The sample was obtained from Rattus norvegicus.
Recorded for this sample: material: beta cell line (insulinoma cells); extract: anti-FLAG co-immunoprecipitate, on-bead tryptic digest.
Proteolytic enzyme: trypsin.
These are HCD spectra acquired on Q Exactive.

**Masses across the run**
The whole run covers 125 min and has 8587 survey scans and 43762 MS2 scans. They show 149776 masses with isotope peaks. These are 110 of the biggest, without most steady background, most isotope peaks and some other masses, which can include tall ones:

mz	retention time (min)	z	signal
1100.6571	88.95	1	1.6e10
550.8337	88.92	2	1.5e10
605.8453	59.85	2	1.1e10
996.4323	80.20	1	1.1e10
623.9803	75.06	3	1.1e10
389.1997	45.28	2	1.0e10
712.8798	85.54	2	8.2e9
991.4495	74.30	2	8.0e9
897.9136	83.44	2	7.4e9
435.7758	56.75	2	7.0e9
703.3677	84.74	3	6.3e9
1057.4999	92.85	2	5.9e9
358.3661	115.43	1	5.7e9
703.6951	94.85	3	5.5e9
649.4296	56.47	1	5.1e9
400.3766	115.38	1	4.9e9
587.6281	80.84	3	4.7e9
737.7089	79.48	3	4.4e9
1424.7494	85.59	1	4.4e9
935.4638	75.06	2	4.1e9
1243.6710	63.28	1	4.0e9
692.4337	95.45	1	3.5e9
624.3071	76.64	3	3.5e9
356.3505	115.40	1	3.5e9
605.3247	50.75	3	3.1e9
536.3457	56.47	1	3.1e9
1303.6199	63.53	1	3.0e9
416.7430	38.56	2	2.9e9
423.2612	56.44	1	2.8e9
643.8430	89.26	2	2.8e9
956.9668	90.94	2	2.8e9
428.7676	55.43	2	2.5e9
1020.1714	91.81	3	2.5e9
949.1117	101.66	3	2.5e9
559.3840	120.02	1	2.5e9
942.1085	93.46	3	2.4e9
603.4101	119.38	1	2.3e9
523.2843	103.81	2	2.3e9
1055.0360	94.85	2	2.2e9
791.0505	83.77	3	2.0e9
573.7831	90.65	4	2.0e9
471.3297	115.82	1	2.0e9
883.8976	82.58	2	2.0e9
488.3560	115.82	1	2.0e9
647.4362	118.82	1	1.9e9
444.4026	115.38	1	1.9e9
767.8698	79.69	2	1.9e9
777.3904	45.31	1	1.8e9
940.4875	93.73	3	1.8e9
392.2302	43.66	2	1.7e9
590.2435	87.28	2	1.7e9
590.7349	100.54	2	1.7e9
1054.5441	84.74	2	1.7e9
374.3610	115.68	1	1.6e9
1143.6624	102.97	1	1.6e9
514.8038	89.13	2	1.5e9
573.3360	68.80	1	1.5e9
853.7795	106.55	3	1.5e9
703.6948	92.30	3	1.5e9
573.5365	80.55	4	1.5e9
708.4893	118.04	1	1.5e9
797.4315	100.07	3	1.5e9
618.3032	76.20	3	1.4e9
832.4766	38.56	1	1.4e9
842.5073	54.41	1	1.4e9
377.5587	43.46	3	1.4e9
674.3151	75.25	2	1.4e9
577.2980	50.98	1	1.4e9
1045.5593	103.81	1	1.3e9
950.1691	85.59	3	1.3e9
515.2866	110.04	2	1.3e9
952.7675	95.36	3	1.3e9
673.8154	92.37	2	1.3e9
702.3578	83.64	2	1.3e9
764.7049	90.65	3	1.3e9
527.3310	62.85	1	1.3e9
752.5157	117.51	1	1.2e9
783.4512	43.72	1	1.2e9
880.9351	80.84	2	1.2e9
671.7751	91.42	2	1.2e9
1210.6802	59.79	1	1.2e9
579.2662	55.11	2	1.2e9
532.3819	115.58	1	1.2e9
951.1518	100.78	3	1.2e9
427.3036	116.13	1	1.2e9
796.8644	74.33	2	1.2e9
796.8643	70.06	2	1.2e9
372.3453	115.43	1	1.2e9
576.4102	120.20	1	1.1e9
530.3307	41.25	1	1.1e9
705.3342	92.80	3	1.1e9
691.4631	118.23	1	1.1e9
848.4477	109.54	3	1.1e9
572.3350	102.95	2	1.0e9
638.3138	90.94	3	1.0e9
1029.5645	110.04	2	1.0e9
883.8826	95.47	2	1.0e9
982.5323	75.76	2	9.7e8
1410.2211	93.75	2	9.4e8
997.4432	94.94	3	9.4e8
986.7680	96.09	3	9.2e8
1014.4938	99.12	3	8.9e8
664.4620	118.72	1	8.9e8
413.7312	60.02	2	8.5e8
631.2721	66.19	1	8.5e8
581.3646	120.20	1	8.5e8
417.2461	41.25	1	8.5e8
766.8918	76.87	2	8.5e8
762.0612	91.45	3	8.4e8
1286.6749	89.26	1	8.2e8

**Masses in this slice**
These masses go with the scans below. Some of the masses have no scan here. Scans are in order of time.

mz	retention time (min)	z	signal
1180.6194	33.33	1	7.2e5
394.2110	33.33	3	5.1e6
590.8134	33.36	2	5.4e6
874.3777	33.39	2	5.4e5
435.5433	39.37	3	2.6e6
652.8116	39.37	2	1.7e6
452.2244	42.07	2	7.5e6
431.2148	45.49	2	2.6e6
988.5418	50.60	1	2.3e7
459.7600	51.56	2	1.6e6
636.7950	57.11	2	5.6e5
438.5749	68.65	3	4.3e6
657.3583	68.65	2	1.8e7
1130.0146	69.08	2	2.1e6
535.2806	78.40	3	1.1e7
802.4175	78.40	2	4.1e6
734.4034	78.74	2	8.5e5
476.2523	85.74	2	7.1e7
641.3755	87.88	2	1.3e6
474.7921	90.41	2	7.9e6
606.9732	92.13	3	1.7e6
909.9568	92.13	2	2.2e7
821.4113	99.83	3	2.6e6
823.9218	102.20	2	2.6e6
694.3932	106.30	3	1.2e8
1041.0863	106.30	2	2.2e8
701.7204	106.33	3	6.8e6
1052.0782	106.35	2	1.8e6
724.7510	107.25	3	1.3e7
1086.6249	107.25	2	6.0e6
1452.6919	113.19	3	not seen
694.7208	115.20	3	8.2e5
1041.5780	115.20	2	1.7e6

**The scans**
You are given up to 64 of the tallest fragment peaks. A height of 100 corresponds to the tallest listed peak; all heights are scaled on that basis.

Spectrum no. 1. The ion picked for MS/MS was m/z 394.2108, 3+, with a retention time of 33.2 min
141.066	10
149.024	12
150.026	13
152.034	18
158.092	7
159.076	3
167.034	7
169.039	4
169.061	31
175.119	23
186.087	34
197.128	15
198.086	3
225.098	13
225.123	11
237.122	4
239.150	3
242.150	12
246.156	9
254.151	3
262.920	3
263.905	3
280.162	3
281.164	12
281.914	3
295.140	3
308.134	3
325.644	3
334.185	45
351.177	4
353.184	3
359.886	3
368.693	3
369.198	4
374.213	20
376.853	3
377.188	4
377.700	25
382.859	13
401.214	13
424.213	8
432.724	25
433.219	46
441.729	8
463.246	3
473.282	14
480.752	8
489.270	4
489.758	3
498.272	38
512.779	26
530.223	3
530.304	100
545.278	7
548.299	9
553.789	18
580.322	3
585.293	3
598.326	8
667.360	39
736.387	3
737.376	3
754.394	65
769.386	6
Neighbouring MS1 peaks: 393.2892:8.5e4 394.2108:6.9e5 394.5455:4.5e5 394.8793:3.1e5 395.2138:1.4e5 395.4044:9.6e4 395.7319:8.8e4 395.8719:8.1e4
Fragment ions: a2 158.09 | b2-17 169.06 | y1 175.12 | b2 186.09 | internal SH 225.10 | internal QL 242.15 | y2 246.16 | y6^2 334.19 | y7-18^2 368.69 | y3 374.21 | y7^2 377.70 | y8-18^2 432.72 | y8-17^2 433.22 | y8^2 441.73 | y4 473.28 | y9-18^2 489.27 | y9-17^2 489.76 | y9^2 498.27 | y5 530.30 | y10-17^2 553.79 | y6 667.36 | y7-18 736.39 | y7 754.39
Match: GQLQSHGVQAR
Reliability: secure, 99%
Competing matches: -
Likely co-fragmented peptide: SAVRPSPSPER (3+, m/z 394.88): b2 159.08 | y3 401.21 | y5 585.29 | b6 598.33 | y7 769.39

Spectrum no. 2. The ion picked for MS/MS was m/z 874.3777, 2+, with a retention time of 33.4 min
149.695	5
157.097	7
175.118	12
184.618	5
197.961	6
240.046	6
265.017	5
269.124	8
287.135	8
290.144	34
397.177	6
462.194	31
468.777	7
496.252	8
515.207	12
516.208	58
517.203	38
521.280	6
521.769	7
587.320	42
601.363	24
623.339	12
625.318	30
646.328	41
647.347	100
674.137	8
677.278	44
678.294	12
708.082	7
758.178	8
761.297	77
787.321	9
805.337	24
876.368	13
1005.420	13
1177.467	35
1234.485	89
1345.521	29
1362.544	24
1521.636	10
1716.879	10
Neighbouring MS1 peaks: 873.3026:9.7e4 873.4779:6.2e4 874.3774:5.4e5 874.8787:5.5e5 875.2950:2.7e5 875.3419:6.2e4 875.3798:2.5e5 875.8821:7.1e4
Fragment ions: b2 157.10 | y1 175.12 | internal GTQ-18 269.12 | internal GTQ 287.14 | y2 290.14 | y4 462.19 | b6-18 496.25 | y6 677.28 | y7-18 787.32 | y7 805.34 | y8 876.37 | y9 1005.42 | y11 1177.47 | y12 1234.49 | y13-17 1345.52 | y13 1362.54
Match: VGAGTQGGDEAQSQGDDR
Reliability: secure, 99%
Competing matches: -

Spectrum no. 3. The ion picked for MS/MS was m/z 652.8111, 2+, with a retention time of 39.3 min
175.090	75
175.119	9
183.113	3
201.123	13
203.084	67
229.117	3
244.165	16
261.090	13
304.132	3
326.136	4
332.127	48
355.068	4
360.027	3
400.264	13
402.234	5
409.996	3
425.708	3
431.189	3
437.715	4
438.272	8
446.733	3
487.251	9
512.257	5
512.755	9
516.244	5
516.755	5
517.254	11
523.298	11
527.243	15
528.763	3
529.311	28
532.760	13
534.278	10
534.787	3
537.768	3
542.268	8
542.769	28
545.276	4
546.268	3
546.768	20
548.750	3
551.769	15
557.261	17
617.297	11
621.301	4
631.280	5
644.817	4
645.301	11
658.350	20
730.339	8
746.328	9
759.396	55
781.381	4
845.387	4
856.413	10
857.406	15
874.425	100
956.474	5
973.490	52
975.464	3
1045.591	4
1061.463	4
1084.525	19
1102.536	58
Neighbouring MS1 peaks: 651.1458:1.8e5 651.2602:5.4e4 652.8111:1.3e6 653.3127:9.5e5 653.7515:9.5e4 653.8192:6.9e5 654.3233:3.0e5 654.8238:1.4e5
Fragment ions: a2 175.09 | internal EV-28 201.12 | b2 203.08 | internal EV 229.12 | y2 244.17 | internal ME 261.09 | a3 304.13 | b3 332.13 | y3 400.26 | b4 431.19 | y7^2 437.72 | y8^2 487.25 | internal TEER 516.24 | y4 529.31 | y9-18^2 542.77 | y9^2 551.77 | y10^2 617.30 | y5 658.35 | y6 759.40 | y7-18 856.41 | y7-17 857.41 | y7 874.43 | y8-17 956.47 | y8 973.49 | b9 1061.46 | y9-18 1084.53 | y9 1102.54
Match: AMEVDTEERPK
Reliability: secure, 99%
Competing matches: -

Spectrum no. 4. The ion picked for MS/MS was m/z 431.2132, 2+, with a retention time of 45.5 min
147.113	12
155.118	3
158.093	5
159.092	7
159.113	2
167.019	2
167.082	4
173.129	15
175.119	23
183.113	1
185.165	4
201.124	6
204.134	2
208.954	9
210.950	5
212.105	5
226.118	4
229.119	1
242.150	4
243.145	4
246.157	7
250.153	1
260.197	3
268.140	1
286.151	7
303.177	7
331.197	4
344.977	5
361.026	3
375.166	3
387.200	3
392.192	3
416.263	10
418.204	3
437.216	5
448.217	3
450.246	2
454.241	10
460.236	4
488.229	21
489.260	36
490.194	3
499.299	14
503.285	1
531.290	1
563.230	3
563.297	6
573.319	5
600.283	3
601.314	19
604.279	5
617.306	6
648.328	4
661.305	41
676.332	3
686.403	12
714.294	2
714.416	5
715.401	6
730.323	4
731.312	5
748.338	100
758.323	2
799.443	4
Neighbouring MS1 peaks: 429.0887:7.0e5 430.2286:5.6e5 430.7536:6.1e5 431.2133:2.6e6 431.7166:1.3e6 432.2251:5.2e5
Fragment ions: y1-17 158.09 | imm(W) 159.09 | a2 173.13 | y1 175.12 | b2-18 183.11 | b2 201.12 | y2-17 286.15 | y2 303.18 | y3 489.26 | y4 604.28 | y5 661.31 | y6-18 730.32 | y6-17 731.31 | y6 748.34
Match: ISGDWQR
Reliability: secure, 99%
Competing matches: -

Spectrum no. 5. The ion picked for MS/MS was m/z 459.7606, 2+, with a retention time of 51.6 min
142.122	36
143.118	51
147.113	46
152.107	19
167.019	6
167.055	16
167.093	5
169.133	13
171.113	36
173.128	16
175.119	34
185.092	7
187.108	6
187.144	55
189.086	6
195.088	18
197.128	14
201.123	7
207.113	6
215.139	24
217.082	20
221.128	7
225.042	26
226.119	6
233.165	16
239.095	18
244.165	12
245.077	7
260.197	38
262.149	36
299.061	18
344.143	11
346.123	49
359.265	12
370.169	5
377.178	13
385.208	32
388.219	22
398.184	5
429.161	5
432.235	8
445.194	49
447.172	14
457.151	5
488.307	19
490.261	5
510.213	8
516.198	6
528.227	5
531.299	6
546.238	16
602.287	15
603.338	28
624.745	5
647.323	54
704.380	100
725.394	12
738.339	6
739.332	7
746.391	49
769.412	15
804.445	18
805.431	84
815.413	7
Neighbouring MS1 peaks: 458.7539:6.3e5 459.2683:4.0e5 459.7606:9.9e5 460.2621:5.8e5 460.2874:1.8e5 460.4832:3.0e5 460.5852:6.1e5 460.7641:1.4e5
Fragment ions: y1 147.11 | a2 187.14 | b2-18 197.13 | b2 215.14 | y2 260.20 | internal DEV 344.14 | internal TDE 346.12 | y3 359.27 | internal TDEV 445.19 | internal TTDE 447.17 | y4 488.31 | y5 603.34 | y6 704.38 | y7 805.43
Match: LTTDEVIK
Reliability: secure, 99%
Competing matches: -

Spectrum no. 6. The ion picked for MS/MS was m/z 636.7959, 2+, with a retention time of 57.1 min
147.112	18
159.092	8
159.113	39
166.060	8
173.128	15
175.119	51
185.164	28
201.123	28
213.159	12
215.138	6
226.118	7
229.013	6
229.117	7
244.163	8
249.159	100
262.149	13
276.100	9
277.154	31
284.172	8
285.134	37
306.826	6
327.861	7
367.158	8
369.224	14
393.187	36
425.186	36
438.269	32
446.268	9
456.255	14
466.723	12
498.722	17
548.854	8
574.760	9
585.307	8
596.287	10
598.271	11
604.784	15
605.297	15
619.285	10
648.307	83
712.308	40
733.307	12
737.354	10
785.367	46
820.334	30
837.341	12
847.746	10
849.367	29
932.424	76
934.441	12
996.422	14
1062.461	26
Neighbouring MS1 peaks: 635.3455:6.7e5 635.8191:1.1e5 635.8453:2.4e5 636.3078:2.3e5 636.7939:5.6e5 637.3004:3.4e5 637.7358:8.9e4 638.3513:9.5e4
Fragment ions: y1 175.12 | a2 249.16 | b2 277.15 | y6-64^2 393.19 | y6^2 425.19 | y7-64^2 466.72 | y7^2 498.72 | y4 598.27 | y5-64 648.31 | y5 712.31 | y6-64 785.37 | y6 849.37
Match: YIFHNFM(+15.99)ER
Reliability: probable, 85%
Competing matches: -

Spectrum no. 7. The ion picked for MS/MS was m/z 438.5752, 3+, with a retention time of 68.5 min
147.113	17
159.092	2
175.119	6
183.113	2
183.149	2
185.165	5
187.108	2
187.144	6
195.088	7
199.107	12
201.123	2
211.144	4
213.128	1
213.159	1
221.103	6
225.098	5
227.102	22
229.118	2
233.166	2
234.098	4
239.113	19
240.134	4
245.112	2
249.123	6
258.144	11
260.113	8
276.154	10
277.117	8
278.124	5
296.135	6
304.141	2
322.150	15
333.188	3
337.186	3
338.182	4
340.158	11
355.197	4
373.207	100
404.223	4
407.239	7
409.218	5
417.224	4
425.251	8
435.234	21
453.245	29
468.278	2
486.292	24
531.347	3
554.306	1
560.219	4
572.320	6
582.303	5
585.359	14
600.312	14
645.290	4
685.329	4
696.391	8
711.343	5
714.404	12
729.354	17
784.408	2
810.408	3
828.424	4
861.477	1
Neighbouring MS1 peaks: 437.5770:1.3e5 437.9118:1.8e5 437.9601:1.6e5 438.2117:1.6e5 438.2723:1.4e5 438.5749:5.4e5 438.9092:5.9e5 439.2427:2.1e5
Fragment ions: y1 147.11 | internal LP-28 183.15 | internal VL-28 185.17 | y3^2 187.11 | internal PQ(+0.98)-28 199.11 | internal EV-28 201.12 | internal LP 211.14 | internal VL 213.16 | b2-18 221.10 | internal PQ(+0.98) 227.10 | internal EV 229.12 | b2 239.11 | internal FE-28 249.12 | y2-18 258.14 | y2 276.15 | internal FE 277.12 | b3-18 322.15 | b3 340.16 | y3-18 355.20 | y3 373.21 | a4 425.25 | b4-18 435.23 | b4 453.25 | y4-18 468.28 | y4 486.29 | a5 572.32 | b5-18 582.30 | y5 585.36 | b5 600.31 | y6-18 696.39 | b6-18 711.34 | y6 714.40 | b6 729.35 | b7-18 810.41 | b7 828.42 | y7 861.48
Match: HTTIFEVLPQ(+0.98)K
Reliability: secure, 99%
Competing matches: -

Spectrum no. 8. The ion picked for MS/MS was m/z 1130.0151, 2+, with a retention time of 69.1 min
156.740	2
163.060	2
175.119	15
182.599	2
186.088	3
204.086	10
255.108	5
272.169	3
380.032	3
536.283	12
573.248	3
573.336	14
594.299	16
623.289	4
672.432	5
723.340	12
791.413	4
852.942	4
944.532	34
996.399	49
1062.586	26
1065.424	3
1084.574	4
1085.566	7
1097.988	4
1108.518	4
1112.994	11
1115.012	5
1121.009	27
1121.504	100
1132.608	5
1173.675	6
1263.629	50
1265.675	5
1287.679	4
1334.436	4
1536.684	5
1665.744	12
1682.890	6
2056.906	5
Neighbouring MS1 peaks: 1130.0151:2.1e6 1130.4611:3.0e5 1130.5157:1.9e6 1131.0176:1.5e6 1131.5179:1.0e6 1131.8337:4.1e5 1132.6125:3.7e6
Fragment ions: none
Match: no reliable match

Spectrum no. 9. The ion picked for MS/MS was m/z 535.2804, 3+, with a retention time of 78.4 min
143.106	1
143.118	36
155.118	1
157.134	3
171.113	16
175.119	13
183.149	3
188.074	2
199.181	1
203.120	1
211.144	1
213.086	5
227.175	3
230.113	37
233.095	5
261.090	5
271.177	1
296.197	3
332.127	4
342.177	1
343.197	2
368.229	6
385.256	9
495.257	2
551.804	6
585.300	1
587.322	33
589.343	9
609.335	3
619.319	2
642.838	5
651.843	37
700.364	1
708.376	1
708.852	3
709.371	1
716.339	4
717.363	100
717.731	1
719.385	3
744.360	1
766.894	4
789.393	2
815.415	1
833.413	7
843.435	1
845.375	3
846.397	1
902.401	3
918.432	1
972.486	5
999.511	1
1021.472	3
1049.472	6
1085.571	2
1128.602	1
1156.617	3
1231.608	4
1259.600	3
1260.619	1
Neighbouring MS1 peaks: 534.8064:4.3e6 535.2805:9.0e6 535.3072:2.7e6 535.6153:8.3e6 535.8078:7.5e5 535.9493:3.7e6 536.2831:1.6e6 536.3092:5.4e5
Fragment ions: a2 143.12 | b2 171.11 | y1 175.12 | internal PI-28 183.15 | internal PI 211.14 | internal ME-28 233.10 | internal ME 261.09 | y2-17 271.18 | internal MEA 332.13 | y3-17 368.23 | y3 385.26 | y8^2 495.26 | y9^2 551.80 | y10^2 587.32 | y5 589.34 | y11-18^2 642.84 | y11^2 651.84 | y12-17^2 708.85 | y12^2 717.36 | y13^2 766.89 | y7 833.41 | y8-17 972.49 | y9-17 1085.57 | y10-17 1156.62
Match: AVMEALRDEGFPIR
Reliability: secure, 99%
Competing matches: -

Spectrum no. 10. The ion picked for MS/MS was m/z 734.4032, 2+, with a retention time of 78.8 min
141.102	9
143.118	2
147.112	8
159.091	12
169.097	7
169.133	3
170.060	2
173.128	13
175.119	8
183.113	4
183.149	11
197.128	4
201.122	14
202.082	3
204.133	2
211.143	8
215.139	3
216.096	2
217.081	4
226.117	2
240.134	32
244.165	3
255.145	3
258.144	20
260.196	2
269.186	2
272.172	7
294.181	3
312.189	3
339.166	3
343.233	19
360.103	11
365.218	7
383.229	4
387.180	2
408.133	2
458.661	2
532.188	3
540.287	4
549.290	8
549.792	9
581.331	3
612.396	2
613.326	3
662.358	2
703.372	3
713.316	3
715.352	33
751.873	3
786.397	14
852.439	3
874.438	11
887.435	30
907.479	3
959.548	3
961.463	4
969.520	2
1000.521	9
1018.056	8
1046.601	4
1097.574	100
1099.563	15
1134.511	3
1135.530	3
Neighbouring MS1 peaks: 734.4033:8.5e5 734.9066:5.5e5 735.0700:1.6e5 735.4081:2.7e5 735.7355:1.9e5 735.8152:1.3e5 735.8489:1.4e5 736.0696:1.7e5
Fragment ions: internal AP-28 141.10 | internal AP 169.10 | a2 173.13 | y1 175.12 | b2-18 183.11 | internal LP-28 183.15 | internal LT-18 197.13 | b2 201.12 | internal LP 211.14 | internal LT 215.14 | internal QS 216.10 | internal PQ 226.12 | b3-18 240.13 | y2-17 255.15 | b3 258.14 | y2 272.17 | internal PLT-18 294.18 | internal PLT 312.19 | internal PLTA 383.23 | y10-18^2 540.29 | y10^2 549.29 | y10^2 13C 549.79 | y6 715.35 | y7 786.40 | y8 887.44 | y9 1000.52 | y10 1097.57
Match: LSGLPLTAPQSMPR
Reliability: secure, 99%
Competing matches: -

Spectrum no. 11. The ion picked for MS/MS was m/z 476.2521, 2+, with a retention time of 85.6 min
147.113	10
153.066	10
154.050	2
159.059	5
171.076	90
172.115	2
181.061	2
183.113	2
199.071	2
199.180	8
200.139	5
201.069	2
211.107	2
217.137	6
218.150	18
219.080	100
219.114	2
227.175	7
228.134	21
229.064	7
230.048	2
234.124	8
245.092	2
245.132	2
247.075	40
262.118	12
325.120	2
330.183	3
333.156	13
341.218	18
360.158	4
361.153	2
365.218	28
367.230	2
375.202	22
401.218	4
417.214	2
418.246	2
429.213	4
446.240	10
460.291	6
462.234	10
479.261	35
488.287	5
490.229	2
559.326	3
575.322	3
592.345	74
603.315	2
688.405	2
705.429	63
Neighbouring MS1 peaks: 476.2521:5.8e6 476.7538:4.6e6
Fragment ions: y1 147.11 | internal IL-28 199.18 | y2-18 200.14 | internal MI-28 217.14 | y2 218.15 | a2 219.08 | internal FA 219.11 | internal IL 227.18 | internal LN 228.13 | b2-18 229.06 | internal NF-28 234.12 | internal MI 245.13 | b2 247.08 | internal NF 262.12 | internal NFA 333.16 | internal ILN 341.22 | b3 360.16 | y3 365.22 | internal LNF 375.20 | internal LNFA 446.24 | y4-17 462.23 | y4 479.26 | internal ILNF 488.29 | y5-17 575.32 | y5 592.35 | y6-17 688.41 | y6 705.43
Match: DMILNFAK
Reliability: secure, 99%
Competing matches: -

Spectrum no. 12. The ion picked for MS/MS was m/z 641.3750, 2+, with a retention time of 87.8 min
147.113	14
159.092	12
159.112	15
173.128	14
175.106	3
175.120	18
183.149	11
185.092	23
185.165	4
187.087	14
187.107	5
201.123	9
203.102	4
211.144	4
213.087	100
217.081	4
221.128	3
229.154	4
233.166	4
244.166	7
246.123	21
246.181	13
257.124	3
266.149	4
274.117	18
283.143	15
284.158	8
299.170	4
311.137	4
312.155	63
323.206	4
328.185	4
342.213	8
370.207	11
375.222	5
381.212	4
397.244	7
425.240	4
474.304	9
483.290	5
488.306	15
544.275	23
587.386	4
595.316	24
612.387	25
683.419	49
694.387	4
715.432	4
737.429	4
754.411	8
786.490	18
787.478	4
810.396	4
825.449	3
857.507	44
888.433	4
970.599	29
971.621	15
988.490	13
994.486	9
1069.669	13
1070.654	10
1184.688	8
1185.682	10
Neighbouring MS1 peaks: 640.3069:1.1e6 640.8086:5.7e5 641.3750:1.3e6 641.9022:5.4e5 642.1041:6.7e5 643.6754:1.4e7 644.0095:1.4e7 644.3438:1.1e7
Fragment ions: y1 147.11 | a2 185.09 | b2 213.09 | y2-17 229.15 | y2 246.18 | internal AAN 257.12 | a3 284.16 | internal ANI 299.17 | b3 312.16 | internal DVI 328.19 | internal IAAN 370.21 | y3 375.22 | a4 397.24 | b4 425.24 | y4 488.31 | y6 715.43 | y8 857.51 | y9 970.60 | y10 1069.67 | y11 1184.69 | y11 13C 1185.68
Match: PDVIAANILEVK
Reliability: secure, 99%
Competing matches: -

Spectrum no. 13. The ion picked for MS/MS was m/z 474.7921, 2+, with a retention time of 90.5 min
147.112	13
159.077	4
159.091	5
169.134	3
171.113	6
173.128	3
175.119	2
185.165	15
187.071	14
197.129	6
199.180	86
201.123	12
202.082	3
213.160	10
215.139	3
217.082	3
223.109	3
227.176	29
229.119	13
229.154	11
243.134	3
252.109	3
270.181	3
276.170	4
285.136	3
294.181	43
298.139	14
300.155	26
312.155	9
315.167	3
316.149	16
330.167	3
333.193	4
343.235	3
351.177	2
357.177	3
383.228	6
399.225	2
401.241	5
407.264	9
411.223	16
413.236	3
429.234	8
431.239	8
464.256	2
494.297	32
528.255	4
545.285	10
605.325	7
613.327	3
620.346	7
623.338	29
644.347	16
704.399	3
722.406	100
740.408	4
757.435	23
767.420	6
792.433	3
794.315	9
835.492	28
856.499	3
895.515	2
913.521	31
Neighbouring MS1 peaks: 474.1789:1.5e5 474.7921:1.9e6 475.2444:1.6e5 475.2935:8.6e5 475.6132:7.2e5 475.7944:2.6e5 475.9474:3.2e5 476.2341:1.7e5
Fragment ions: y1 147.11 | internal SL-28 173.13 | internal LV-28 185.17 | a2 199.18 | internal SL 201.12 | internal LV 213.16 | internal ES 217.08 | b2 227.18 | internal VE 229.12 | y2-18 276.17 | y2 294.18 | internal VES-18 298.14 | internal ESL-18 312.16 | internal VES 316.15 | internal ESL 330.17 | y3 407.26 | internal LVES 429.23 | y4 494.30 | y5-18 605.33 | y5 623.34 | y6-18 704.40 | y6 722.41 | y7 835.49
Match: LLVESLFK
Reliability: secure, 99%
Competing matches: -
Likely co-fragmented peptide: IGELVGVLVNHFK (3+, m/z 475.61): b2 171.11 | b3 300.16 | b4 413.24 | y3 431.24 | y4 545.29 | y5 644.35 | y6 757.44 | y7 856.50 | y8 913.52

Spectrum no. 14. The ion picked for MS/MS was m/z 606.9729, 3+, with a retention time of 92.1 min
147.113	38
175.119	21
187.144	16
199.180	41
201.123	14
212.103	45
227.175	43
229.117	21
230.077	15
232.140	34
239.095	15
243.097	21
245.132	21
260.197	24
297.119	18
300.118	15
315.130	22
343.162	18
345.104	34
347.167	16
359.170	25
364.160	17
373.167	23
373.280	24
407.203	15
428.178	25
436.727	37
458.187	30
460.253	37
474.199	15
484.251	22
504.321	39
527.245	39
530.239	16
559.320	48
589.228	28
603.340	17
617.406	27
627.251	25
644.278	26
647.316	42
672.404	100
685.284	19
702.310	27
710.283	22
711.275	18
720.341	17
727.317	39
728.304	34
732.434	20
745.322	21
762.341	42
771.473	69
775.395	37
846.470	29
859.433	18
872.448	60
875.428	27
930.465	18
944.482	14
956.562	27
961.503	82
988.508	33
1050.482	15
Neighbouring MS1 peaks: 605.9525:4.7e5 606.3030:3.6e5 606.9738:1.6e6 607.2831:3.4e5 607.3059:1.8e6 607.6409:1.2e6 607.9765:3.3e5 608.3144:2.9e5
Fragment ions: y1 147.11 | y3^2 187.14 | b2 212.10 | y2 260.20 | internal LDN 343.16 | internal DND 345.10 | b3 359.17 | y3 373.28 | internal LDND 458.19 | internal NDIM 474.20 | y4 504.32 | b5 530.24 | y5 617.41 | b6-17 627.25 | b6 644.28 | b7-18 727.32 | b7-17 728.30 | y6 732.43 | b7 745.32 | y7 846.47 | y8-17 944.48 | y8 961.50
Match: PNFNGNTLDNDIMLIK
Reliability: secure, 99%
Competing matches: -

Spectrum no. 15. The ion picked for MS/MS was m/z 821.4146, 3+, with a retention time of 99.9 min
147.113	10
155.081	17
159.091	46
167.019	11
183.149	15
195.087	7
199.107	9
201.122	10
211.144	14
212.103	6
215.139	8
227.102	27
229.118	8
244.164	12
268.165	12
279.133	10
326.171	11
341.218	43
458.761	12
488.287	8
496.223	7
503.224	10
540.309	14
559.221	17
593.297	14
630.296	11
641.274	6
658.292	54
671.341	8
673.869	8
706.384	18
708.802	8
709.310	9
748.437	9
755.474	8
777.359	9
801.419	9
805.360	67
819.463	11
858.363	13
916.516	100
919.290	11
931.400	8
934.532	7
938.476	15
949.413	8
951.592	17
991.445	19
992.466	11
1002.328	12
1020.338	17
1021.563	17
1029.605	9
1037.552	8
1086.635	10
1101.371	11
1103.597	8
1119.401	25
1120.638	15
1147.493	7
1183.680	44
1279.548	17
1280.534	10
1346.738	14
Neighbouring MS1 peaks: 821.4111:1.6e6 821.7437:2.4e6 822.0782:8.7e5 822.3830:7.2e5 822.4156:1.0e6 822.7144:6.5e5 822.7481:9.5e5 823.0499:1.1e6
Fragment ions: y1 147.11 | internal PG 155.08 | imm(W) 159.09 | internal LP-28 183.15 | b2 195.09 | internal LP 211.14 | internal NP 212.10 | internal LT 215.14 | internal PGL 268.17 | y8^2 458.76 | b8^2 496.22 | b5 559.22 | y5 593.30 | a6 630.30 | b6-17 641.27 | b6 658.29 | internal PLLTDM 671.34 | y6 706.38 | b13-17^2 708.80 | b13-17^2 13C 709.31 | b7 805.36 | y7 819.46 | y8 916.52 | b8 991.45 | y9 1029.61 | y10 1086.64 | b10-18 1147.49 | y11 1183.68 | b11 1279.55
Match: HGSYNVFWSSNPGLPLLTDMVK
Reliability: secure, 99%
Competing matches: -

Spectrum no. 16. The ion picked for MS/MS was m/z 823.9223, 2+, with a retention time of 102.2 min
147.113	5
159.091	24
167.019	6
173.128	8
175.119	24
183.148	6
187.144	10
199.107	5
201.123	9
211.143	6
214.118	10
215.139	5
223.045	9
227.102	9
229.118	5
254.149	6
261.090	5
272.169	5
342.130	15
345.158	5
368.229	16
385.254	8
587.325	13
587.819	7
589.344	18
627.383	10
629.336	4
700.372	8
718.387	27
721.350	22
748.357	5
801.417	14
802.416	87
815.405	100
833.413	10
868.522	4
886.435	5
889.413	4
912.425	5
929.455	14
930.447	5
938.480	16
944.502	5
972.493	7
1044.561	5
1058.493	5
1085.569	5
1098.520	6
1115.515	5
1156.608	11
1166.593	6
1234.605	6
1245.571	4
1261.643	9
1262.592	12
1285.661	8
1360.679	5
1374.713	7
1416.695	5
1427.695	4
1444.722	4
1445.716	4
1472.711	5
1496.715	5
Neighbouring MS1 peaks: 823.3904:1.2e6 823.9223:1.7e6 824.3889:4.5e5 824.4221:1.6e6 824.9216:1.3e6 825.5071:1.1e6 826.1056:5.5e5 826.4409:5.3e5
Relative to scan 9, the neutral mass is about 43.01 Da heavier. Shared peaks include that scan's y1, y3, y5, y7 and y10^2. Shifted by that mass: scan 9's b2 to 214.12.
Fragment ions: y1 175.12 | internal PI-28 183.15 | internal PI 211.14 | b2 214.12 | internal ME 261.09 | b3 345.16 | y3-17 368.23 | y3 385.25 | y10^2 587.33 | y5 589.34 | y6-18 700.37 | y6 718.39 | prec-17^2 815.41 | y7 833.41 | b8-17 912.43 | b8 929.46 | y8-17 972.49 | b9 1058.49 | y9-17 1085.57 | b10 1115.52 | y10-17 1156.61 | b11 1262.59 | y11-17 1285.66 | y12-17 1416.70 | a13 1444.72 | a13 13C 1445.72 | b13 1472.71
Match: (+43.01)-AVMEALRDEGFPIR
Reliability: favoured, 80%
Competing matches: -

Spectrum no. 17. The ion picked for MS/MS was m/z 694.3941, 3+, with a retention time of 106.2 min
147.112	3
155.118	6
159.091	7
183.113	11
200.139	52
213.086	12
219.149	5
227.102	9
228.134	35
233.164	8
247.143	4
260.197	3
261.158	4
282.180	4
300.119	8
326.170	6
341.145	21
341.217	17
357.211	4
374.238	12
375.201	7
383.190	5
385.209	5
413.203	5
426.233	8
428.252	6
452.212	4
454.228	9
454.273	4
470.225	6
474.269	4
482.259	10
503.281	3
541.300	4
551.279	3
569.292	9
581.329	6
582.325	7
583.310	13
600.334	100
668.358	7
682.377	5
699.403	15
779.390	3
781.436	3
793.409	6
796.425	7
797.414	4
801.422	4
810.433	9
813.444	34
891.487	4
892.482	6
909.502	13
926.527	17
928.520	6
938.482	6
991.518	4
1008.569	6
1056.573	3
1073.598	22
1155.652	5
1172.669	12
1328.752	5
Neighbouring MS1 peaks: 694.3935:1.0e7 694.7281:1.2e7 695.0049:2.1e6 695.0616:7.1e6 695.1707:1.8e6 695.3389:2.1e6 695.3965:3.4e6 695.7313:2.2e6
Fragment ions: y1 147.11 | a2 200.14 | internal PD 213.09 | internal VF-28 219.15 | internal PE 227.10 | b2 228.13 | internal FL-28 233.16 | internal VF 247.14 | y2 260.20 | internal FL 261.16 | internal SPD 300.12 | internal PDL 326.17 | internal PEN 341.15 | b3 341.22 | y3-17 357.21 | y3 374.24 | internal FLN 375.20 | internal PDLG 383.19 | internal DLGV 385.21 | internal ISPD 413.20 | b4 428.25 | internal PENL 454.23 | internal VFLN 474.27 | internal PDLGV 482.26 | y4 503.28 | internal PDLGVV 581.33 | y5-18 582.33 | y5-17 583.31 | y5 600.33 | y6-17 682.38 | y6 699.40 | b8-17 793.41 | y7-17 796.43 | b8 810.43 | y7 813.44 | b9-18 891.49 | b9-17 892.48 | b9 909.50 | y8 926.53 | b10 1008.57 | y9-17 1056.57 | y9 1073.60 | y10 1172.67 | y12 1328.75
Match: NLISPDLGVVFLNVPENLK
Reliability: secure, 99%
Competing matches: -

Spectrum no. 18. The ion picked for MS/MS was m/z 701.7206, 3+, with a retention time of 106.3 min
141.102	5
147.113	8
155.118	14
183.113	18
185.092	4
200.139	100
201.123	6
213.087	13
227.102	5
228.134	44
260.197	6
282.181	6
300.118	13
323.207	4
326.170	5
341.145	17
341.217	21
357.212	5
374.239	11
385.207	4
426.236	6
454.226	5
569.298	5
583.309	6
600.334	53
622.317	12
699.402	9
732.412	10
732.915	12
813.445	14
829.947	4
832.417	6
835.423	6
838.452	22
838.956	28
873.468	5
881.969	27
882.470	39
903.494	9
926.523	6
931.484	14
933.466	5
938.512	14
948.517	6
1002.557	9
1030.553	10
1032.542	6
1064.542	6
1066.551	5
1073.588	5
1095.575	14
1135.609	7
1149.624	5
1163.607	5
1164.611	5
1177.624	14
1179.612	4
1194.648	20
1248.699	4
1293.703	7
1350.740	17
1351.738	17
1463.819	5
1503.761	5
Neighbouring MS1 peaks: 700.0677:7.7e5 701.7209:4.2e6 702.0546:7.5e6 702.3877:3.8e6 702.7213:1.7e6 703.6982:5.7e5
Fragment ions: none
Match: unassigned

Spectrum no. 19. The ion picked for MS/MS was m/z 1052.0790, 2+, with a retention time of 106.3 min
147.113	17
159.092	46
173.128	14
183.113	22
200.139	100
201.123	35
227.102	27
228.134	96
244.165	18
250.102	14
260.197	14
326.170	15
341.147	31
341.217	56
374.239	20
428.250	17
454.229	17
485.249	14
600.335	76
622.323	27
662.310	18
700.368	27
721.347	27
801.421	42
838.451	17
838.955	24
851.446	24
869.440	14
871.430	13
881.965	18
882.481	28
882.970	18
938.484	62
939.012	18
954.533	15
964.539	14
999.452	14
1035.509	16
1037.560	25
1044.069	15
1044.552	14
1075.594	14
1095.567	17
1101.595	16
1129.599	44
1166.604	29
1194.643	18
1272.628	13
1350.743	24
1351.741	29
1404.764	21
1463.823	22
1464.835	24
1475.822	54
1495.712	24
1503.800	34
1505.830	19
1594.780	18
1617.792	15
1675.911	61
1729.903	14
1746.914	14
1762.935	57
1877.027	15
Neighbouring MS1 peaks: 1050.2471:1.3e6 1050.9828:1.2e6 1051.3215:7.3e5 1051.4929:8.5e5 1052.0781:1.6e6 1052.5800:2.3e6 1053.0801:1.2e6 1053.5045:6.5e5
Fragment ions: none
Match: none found

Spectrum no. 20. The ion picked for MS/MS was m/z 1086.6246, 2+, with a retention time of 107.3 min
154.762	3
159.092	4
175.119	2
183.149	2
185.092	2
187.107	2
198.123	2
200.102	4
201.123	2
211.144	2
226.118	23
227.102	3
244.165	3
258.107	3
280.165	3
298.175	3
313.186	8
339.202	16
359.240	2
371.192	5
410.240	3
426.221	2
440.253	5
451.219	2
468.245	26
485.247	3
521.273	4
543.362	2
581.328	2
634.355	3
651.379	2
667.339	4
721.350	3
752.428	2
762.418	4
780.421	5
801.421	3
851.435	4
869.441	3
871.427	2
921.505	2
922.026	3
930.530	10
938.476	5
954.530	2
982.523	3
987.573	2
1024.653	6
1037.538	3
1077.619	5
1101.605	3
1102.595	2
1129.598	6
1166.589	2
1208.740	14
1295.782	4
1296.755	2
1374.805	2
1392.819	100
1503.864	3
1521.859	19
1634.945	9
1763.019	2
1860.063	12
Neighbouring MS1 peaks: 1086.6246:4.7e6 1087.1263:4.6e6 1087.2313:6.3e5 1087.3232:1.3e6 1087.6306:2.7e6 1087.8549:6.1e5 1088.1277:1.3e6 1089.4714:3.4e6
Fragment ions: y1 175.12 | internal LP-28 183.15 | internal PS 185.09 | internal PQ-28 198.12 | b2 200.10 | internal LP 211.14 | internal PQ 226.12 | internal EP 227.10 | b3 313.19 | internal LPQ 339.20 | y3 359.24 | internal QLE 371.19 | b4 410.24 | internal PQLE 468.25 | b5-17 521.27 | y5 543.36 | b6-17 634.36 | b6 651.38 | y15-18^2 752.43 | b7-18 762.42 | b7 780.42 | y18-17^2 922.03 | y18^2 930.53 | y10 1024.65 | prec-18^2 1077.62 | y12 1208.74 | y13 1295.78 | y14-18 1374.81 | y14 1392.82 | y15-18 1503.86 | y15 1521.86 | y16 1634.95 | y17 1763.02 | y18 1860.06
Match: QALPQLEPSPSPSALLALLAR
Reliability: secure, 99%
Competing matches: -

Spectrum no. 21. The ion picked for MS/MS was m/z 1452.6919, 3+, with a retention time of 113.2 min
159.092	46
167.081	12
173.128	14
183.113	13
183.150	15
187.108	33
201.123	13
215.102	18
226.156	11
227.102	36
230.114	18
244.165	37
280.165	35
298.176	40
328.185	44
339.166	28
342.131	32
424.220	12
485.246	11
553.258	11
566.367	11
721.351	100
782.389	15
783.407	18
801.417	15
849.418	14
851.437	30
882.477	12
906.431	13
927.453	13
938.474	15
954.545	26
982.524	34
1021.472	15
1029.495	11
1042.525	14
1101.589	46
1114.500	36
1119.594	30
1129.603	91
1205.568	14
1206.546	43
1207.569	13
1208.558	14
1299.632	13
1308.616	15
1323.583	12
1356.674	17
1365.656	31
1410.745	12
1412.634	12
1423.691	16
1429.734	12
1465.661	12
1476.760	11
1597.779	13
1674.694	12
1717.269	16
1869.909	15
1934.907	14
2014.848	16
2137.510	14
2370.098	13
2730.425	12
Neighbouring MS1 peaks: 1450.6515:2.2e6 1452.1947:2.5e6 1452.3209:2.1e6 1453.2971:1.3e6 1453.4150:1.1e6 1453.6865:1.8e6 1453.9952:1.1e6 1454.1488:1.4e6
Fragment ions: none
Match: no confident match

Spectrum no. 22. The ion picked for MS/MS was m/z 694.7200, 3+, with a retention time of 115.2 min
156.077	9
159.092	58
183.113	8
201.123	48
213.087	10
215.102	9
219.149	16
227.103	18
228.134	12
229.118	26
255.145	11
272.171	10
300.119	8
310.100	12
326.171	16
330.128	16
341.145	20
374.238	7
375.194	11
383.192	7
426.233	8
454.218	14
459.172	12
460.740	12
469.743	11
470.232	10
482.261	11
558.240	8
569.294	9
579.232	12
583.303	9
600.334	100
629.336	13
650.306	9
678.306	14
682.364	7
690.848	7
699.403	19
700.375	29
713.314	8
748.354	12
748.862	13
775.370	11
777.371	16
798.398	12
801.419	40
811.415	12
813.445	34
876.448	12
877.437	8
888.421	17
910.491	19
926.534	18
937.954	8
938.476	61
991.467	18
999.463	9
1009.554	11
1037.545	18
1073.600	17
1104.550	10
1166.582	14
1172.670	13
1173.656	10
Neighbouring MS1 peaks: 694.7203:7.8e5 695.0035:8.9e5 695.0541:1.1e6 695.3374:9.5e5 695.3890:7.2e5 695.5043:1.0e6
Against scan 17, the neutral mass is about 0.98 Da heavier. Shared peaks include that scan's y3, y5, y6, y7, y8, y9 and y10. Shifted by that mass: that scan's b2 to 229.12, b8 to 811.42, b9 to 910.49, b10 to 1009.55.
Fragment ions: a2 201.12 | b2 229.12 | internal SPD 300.12 | internal PDL 326.17 | internal PEN 341.15 | y3 374.24 | internal PDLG 383.19 | internal PDLGV 482.26 | y5-17 583.30 | y5 600.33 | y6 699.40 | b8 811.42 | y7 813.45 | b9 910.49 | y8 926.53 | b10 1009.55 | y9 1073.60 | y10 1172.67
Match: N(+0.98)LISPDLGVVFLNVPENLK
Reliability: probable, 95%
Competing matches: -

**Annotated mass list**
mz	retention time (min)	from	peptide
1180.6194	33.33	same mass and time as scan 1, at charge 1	GQLQSHGVQAR
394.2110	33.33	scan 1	GQLQSHGVQAR
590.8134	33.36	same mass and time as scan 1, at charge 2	GQLQSHGVQAR
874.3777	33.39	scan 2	VGAGTQGGDEAQSQGDDR
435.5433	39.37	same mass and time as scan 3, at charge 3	AMEVDTEERPK
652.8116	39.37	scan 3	AMEVDTEERPK
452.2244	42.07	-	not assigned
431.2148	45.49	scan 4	ISGDWQR
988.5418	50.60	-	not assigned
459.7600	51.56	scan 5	LTTDEVIK
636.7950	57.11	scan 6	YIFHNFM(+15.99)ER
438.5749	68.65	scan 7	HTTIFEVLPQ(+0.98)K
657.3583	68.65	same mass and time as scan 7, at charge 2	HTTIFEVLPQ(+0.98)K
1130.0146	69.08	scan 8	not assigned
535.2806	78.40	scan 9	AVMEALRDEGFPIR
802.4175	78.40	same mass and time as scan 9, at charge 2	AVMEALRDEGFPIR
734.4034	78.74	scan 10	LSGLPLTAPQSMPR
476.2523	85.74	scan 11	DMILNFAK
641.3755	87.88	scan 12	PDVIAANILEVK
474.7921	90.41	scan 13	LLVESLFK
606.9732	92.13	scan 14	PNFNGNTLDNDIMLIK
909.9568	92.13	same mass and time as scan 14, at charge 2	PNFNGNTLDNDIMLIK
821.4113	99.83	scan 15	HGSYNVFWSSNPGLPLLTDMVK
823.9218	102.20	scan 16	(+43.01)-AVMEALRDEGFPIR (uncertain)
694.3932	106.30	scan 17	NLISPDLGVVFLNVPENLK
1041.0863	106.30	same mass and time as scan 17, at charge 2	NLISPDLGVVFLNVPENLK
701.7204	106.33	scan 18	not assigned
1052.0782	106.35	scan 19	not assigned
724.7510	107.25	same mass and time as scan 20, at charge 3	QALPQLEPSPSPSALLALLAR
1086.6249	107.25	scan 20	QALPQLEPSPSPSALLALLAR
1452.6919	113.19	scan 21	not assigned
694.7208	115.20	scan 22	N(+0.98)LISPDLGVVFLNVPENLK
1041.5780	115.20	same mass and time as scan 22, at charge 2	N(+0.98)LISPDLGVVFLNVPENLK